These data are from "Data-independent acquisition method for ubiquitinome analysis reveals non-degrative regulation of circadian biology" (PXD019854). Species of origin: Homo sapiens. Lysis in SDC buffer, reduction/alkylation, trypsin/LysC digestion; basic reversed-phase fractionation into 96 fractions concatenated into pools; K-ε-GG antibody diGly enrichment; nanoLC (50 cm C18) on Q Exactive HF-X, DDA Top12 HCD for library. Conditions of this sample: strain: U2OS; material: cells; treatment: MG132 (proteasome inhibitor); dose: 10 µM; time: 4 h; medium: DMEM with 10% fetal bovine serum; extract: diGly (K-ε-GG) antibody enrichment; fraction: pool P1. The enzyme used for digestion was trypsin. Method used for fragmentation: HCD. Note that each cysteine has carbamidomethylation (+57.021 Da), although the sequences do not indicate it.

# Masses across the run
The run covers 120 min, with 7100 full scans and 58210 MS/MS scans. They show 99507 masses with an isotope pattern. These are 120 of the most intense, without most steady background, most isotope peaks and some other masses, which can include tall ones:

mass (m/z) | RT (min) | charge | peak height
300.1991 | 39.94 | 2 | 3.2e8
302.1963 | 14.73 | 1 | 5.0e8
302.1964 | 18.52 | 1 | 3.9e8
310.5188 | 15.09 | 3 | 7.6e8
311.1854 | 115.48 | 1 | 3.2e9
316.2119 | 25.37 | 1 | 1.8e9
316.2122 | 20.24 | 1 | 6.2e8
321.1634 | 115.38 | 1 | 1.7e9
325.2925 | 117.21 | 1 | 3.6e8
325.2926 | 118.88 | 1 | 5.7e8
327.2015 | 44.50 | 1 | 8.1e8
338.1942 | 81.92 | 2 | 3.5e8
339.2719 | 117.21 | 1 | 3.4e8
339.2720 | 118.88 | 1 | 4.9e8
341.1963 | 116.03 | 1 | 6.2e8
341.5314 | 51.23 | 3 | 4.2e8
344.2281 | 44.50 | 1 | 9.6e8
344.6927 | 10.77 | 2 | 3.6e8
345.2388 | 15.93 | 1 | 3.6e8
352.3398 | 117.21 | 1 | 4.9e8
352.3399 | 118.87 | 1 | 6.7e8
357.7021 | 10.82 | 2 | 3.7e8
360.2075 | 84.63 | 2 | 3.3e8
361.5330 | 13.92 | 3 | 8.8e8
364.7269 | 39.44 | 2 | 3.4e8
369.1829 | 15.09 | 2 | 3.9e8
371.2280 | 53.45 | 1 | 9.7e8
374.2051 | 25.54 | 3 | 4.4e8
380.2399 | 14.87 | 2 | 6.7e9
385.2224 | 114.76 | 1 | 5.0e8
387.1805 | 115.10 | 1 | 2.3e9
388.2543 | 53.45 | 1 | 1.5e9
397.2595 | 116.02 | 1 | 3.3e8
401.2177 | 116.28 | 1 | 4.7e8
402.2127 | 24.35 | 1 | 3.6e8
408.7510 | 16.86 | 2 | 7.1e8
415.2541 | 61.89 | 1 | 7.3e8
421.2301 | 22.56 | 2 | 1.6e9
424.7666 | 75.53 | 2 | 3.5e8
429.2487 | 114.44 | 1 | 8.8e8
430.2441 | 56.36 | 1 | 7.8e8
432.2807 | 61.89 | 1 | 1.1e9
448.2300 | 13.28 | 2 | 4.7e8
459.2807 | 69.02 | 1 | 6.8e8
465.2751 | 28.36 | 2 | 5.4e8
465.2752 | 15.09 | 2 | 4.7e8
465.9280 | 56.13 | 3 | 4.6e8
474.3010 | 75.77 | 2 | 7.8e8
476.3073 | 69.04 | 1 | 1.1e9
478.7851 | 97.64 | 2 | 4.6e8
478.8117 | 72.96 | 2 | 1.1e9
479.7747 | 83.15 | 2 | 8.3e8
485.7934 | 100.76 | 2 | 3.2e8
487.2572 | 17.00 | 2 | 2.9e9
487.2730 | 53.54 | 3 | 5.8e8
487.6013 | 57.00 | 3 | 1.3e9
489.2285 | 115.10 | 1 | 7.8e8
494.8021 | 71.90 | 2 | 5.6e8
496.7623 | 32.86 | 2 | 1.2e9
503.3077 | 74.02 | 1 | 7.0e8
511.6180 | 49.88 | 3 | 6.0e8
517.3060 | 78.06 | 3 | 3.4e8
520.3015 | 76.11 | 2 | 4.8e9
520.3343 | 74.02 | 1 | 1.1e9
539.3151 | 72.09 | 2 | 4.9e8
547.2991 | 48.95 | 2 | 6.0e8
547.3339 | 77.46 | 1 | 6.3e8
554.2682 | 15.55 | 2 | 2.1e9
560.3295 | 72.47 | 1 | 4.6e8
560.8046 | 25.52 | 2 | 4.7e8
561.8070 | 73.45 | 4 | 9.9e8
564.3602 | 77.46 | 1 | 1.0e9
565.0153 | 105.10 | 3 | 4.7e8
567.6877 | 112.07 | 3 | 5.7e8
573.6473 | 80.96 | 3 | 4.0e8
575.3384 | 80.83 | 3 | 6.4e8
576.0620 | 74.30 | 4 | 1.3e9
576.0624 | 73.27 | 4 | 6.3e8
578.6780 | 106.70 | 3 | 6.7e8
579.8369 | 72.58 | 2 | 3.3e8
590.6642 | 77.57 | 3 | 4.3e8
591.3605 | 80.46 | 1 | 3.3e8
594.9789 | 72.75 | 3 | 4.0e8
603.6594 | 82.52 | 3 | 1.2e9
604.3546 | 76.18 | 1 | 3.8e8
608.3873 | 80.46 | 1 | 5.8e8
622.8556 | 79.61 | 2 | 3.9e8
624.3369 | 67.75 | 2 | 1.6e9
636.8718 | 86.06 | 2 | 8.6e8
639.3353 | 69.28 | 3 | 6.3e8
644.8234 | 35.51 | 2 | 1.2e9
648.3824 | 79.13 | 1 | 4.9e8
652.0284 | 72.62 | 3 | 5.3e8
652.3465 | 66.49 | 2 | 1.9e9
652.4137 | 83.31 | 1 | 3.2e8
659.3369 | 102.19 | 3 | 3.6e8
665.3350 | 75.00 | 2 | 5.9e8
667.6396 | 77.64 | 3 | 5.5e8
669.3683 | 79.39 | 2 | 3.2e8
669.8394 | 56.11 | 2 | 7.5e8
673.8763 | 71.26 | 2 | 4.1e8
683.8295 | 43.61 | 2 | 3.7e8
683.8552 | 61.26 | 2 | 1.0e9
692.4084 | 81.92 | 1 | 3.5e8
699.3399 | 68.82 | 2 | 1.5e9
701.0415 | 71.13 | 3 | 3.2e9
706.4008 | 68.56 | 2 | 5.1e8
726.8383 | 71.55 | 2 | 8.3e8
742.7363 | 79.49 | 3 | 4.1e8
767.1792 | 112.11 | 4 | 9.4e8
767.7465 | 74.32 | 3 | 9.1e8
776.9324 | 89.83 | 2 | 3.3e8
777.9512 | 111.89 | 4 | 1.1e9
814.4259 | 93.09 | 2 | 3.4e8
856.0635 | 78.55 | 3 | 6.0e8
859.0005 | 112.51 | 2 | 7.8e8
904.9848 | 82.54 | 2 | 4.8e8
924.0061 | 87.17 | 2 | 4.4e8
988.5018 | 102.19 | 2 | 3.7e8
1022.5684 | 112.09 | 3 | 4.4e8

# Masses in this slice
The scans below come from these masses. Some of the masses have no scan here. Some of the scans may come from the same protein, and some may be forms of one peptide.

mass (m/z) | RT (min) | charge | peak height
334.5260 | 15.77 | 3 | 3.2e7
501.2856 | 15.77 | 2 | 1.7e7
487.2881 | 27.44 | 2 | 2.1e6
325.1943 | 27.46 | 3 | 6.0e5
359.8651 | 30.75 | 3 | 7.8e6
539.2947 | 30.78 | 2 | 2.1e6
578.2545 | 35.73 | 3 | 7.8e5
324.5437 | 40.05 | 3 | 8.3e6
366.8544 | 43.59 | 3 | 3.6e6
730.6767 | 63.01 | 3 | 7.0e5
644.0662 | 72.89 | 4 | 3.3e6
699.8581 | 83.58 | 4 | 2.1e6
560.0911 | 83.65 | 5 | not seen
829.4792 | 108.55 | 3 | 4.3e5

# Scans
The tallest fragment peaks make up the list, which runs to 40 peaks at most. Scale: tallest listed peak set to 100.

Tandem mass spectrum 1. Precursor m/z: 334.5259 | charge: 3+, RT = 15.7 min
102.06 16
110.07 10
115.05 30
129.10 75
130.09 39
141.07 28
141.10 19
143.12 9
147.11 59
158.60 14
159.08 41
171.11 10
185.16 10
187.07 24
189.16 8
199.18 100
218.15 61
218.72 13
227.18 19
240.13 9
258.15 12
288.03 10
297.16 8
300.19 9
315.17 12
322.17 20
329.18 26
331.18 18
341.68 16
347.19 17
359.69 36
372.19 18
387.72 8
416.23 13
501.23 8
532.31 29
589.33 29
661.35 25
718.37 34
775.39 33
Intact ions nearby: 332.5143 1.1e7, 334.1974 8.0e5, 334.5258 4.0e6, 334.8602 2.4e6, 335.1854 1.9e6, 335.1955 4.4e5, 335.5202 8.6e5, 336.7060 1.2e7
Ion assignments: 147.11 is y1 +K; 218.15 is y2 +A; 347.19 is y3 +E; 589.33 is y4 +K[+114.0429]; 718.37 is y5 +E; 359.69 is y5++; 775.39 is y6 +G; 227.18 is b2 +IL; 129.10 is y1-H2O; 130.09 is y1-NH3; 329.18 is y3-H2O; 199.18 is a2; 143.12 is internal LG-CO; 159.08 is internal GE-CO; 171.11 is internal LG; 187.07 is internal GE; 372.19 is internal EK[+114.0429]; 501.23 is internal EK[+114.0429]E; 102.06 is immonium E
Peptide matches:
1. ILGEK[+114.0429]EAK (very strong)
Protein: E3 ubiquitin-protein ligase TRIM21 (TRIM21, P19474)

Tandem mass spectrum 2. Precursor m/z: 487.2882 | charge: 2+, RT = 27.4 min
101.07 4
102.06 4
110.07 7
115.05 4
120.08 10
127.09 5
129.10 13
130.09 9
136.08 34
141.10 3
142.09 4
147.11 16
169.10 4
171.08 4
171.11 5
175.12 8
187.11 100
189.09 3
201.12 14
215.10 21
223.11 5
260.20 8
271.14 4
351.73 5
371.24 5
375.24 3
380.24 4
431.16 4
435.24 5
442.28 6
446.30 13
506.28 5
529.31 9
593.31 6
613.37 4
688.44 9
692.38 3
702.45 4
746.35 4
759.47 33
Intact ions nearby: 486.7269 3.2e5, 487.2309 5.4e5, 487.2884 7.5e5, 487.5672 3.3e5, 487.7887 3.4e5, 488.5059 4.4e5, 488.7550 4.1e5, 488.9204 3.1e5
Ion assignments: 147.11 is y1 +K; 260.20 is y2 +L; 446.30 is y4 +SV; 688.44 is y5 +K[+114.0429]; 759.47 is y6 +A; 380.24 is y6++; 215.10 is b2 +DV; 129.10 is y1-H2O; 130.09 is y1-NH3; 187.11 is a2; 171.11 is internal VA
Peptide matches:
1. DVAK[+114.0429]SVLK (very strong)
Protein: BTB/POZ domain-containing protein 10 (BTBD10, Q9BSF8)

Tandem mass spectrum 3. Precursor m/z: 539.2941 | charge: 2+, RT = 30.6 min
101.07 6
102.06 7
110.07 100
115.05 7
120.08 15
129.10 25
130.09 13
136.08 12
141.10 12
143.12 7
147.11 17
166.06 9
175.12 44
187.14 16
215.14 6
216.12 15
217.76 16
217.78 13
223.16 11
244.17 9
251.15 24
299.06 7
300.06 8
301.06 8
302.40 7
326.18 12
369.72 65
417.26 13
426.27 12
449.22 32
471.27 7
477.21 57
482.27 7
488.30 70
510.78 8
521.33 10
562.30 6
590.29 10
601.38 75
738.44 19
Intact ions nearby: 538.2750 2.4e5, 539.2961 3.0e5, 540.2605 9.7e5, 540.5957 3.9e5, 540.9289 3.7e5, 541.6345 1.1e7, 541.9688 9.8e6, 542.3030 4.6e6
Ion assignments: 175.12 is y1 +R; 417.26 is y2 +K[+114.0429]; 488.30 is y3 +A; 601.38 is y4 +L; 738.44 is y5 +H; 369.72 is y5++; 426.27 is y6++ +I; 477.21 is b4; 590.29 is b5 +L; 471.27 is y3-NH3; 449.22 is a4; 562.30 is a5; 223.16 is internal IH-CO; 251.15 is internal IH; 101.07 is immonium Q; 110.07 is immonium H
Peptide matches:
1. [-17.0265]-QDIHLAK[+114.0429]R (very strong)
Protein: Protein sel-1 homolog 1 (SEL1L, Q9UBV2)

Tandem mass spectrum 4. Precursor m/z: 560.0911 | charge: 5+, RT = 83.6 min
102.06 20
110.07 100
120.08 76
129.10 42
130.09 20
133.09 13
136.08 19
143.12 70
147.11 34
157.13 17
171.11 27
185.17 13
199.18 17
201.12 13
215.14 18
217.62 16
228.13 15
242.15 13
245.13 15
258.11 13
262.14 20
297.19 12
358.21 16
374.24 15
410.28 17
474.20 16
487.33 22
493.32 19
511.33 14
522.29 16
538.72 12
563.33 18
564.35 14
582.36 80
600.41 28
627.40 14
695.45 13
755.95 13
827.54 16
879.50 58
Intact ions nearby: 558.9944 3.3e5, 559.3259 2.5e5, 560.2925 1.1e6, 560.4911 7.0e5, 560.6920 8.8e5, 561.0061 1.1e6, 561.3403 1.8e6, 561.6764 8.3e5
Ion assignments: 147.11 is y1 +K; 262.14 is y2 +D; 522.29 is y4 +FL; 879.50 is y7 +PFL; 297.19 is b3 +KPA; 410.28 is b4 +L; 511.33 is b5 +T; 582.36 is b6 +A; 695.45 is b7 +I; 129.10 is y1-H2O; 130.09 is y1-NH3; 493.32 is b5-H2O; 564.35 is b6-H2O; 215.14 is internal LT; 245.13 is internal FP; 358.21 is internal PFL; 102.06 is immonium E; 110.07 is immonium H; 120.08 is immonium F
Peptide matches:
1. KPALTAIEGTAHGEPCHFPFLFLDK (strong)
Protein: Protein sel-1 homolog 1 (SEL1L, Q9UBV2)

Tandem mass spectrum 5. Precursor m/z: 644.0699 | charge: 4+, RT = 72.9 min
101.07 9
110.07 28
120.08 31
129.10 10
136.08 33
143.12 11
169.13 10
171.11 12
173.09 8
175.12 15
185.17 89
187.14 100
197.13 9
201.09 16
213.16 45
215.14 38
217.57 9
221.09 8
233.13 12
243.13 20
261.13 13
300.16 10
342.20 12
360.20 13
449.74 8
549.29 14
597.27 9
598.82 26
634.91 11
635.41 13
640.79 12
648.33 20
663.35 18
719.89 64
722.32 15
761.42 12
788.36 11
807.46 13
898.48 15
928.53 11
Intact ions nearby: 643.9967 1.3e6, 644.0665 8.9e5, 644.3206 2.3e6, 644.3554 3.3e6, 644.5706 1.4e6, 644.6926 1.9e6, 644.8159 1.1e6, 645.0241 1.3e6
Ion assignments: 175.12 is y1 +R; 788.36 is y6; 597.27 is y11++; 640.79 is y12++ +S; 722.32 is y13++ +Y; 215.14 is b2 +TL; 197.13 is b2-H2O; 187.14 is a2; 300.16 is internal EAV; 110.07 is immonium H; 120.08 is immonium F; 136.08 is immonium Y
Peptide matches:
1. TLEAVLNFK[+114.0429]YSGGPGHTEGYYR (strong)
Protein: Trafficking protein particle complex subunit 9 (TRAPPC9, Q96Q05)

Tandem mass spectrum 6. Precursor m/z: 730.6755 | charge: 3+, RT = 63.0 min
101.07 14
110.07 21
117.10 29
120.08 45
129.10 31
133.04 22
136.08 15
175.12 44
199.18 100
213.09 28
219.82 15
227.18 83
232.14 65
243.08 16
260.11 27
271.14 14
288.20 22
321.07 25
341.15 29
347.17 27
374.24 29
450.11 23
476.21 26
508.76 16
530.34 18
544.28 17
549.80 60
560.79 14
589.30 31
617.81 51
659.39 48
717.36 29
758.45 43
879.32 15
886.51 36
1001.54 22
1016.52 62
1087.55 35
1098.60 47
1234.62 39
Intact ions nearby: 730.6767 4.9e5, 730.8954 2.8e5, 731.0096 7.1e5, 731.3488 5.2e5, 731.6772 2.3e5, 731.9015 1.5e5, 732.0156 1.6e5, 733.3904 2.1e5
Ion assignments: 175.12 is y1 +R; 288.20 is y2 +I; 530.34 is y3 +K[+114.0429]; 659.39 is y4 +E; 758.45 is y5 +V; 886.51 is y6 +Q; 1001.54 is y7 +D; 1098.60 is y8 +P; 549.80 is y8++; 260.11 is b2 +VC; 879.32 is b7; 271.14 is internal GVN; 341.15 is internal PDQ; 450.11 is internal CCE; 101.07 is immonium Q; 133.04 is immonium C(cam)
Peptide matches:
1. VCCCELGVNPDQVEK[+114.0429]IR (very strong)
Protein: Ankyrin repeat domain-containing protein 40 (ANKRD40, Q6AI12)

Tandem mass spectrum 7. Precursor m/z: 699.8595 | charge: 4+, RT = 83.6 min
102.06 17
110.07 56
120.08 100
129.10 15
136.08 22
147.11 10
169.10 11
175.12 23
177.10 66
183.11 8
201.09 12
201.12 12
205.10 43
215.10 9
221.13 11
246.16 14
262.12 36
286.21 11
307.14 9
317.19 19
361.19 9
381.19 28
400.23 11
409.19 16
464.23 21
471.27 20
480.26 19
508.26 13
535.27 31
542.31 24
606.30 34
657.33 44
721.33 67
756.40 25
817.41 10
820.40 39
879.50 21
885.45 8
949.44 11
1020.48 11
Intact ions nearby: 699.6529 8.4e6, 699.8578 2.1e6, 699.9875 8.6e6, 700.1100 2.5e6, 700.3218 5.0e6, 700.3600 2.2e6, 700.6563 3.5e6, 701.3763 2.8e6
Ion assignments: 147.11 is y1 +K; 879.50 is y7; 817.41 is b16++; 129.10 is y1-H2O; 949.44 is y16-H2O++; 102.06 is immonium E; 110.07 is immonium H; 120.08 is immonium F
Peptide matches:
1. KPALTAIEGTAHGEPCHFPFLFLDK (weak)
Protein: Protein sel-1 homolog 1 (SEL1L, Q9UBV2), if the peptide is right

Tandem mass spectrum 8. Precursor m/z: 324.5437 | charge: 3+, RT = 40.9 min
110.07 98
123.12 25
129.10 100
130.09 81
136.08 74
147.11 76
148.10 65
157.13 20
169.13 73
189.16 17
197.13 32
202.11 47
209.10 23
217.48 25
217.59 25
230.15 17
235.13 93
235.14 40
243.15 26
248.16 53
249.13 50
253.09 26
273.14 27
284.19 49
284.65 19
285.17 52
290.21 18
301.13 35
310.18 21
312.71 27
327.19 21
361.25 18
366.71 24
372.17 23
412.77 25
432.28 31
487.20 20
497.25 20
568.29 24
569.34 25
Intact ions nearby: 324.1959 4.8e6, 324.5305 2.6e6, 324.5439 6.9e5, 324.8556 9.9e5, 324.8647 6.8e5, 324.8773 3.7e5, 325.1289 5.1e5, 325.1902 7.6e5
Ion assignments: -
Peptide matches: no confident match

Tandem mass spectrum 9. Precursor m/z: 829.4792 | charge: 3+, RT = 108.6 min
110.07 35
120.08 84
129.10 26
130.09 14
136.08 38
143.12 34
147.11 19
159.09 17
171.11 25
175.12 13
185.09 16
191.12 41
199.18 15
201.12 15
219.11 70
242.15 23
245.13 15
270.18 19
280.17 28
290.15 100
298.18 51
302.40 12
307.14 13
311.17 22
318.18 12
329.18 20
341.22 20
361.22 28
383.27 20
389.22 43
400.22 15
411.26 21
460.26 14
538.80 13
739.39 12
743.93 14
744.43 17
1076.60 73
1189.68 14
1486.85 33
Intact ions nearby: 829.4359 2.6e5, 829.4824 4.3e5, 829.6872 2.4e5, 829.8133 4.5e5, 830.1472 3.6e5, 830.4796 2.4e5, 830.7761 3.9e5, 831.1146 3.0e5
Ion assignments: 147.11 is y1 +K; 307.14 is y2 +C; 1076.60 is y8; 538.80 is y8++; 1189.68 is y9 +L; 1486.85 is y12 +PSL; 743.93 is y12++; 219.11 is b2 +AF; 290.15 is b3 +A; 389.22 is b4 +V; 129.10 is y1-H2O; 130.09 is y1-NH3; 191.12 is a2; 361.22 is a4; 143.12 is internal AV-CO; 171.11 is internal AV; 185.09 is internal PS; 201.12 is internal SL; 242.15 is internal ALG; 245.13 is internal PF; 270.18 is internal AVV; 280.17 is internal IPS-H2O; 298.18 is internal IPS; 318.18 is internal FAV; 329.18 is internal VASA; 341.22 is internal AVVA; 411.26 is internal IPSL; 120.08 is immonium F; 744.43 is y12++ iso1
Peptide matches:
1. AFAVVASALGIPSLLPFLK[+114.0429]AVCK (strong)
Protein: Splicing factor 3B subunit 1 (SF3B1, O75533)

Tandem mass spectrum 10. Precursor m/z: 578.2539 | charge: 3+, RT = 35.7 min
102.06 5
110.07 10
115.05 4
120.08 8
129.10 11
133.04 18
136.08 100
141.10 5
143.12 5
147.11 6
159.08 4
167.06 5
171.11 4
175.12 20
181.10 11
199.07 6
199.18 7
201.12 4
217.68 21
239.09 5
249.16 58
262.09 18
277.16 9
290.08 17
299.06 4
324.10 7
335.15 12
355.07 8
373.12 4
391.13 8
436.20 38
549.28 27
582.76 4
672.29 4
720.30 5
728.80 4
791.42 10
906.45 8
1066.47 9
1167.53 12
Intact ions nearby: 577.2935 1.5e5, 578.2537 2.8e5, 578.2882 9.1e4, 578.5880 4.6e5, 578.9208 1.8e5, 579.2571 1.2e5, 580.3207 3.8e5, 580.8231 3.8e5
Ion assignments: 175.12 is y1 +R; 335.15 is y2 +C; 436.20 is y3 +T; 549.28 is y4 +L; 791.42 is y5 +K[+114.0429]; 906.45 is y6 +D; 1066.47 is y7 +C; 1167.53 is y8 +T; 728.80 is y10++ +CE; 277.16 is b2 +LY; 720.30 is y10-NH3++; 249.16 is a2; 262.09 is internal TC; 290.08 is internal CE; 324.10 is internal YC; 373.12 is internal CET-H2O; 391.13 is internal CET; 102.06 is immonium E; 133.04 is immonium C(cam); 136.08 is immonium Y
Peptide matches:
1. LYCETCDK[+114.0429]LTCR (very strong)
Protein: Transcription intermediary factor 1-alpha (TRIM24, O15164)

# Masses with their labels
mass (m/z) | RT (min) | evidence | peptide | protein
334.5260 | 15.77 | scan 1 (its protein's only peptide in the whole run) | ILGEK[+114.0429]EAK | TRIM21 (rests on one peptide)
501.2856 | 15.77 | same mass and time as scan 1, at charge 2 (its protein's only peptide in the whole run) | ILGEK[+114.0429]EAK | TRIM21 (rests on one peptide)
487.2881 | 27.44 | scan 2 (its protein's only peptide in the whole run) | DVAK[+114.0429]SVLK | BTBD10 (rests on one peptide)
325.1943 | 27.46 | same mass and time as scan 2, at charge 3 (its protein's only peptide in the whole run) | DVAK[+114.0429]SVLK | BTBD10 (rests on one peptide)
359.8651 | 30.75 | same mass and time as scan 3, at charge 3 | [-17.0265]-QDIHLAK[+114.0429]R | SEL1L
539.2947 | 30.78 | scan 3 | [-17.0265]-QDIHLAK[+114.0429]R | SEL1L
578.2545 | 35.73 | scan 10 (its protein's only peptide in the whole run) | LYCETCDK[+114.0429]LTCR | TRIM24 (rests on one peptide)
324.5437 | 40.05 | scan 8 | unknown | -
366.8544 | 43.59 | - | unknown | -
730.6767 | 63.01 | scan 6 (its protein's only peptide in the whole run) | VCCCELGVNPDQVEK[+114.0429]IR | ANKRD40 (rests on one peptide)
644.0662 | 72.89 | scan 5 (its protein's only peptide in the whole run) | TLEAVLNFK[+114.0429]YSGGPGHTEGYYR | TRAPPC9 (rests on one peptide)
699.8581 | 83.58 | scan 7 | KPALTAIEGTAHGEPCHFPFLFLDK (uncertain) | SEL1L, if the peptide is right
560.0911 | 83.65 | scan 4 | KPALTAIEGTAHGEPCHFPFLFLDK | SEL1L
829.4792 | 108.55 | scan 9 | AFAVVASALGIPSLLPFLK[+114.0429]AVCK | SF3B1

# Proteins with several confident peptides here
- Scans 3 and 4: 2 peptides of Protein sel-1 homolog 1 (SEL1L, Q9UBV2). These scans cover residues 112-136 and 682-689 of its 794 residues. Scan 7 may belong here too.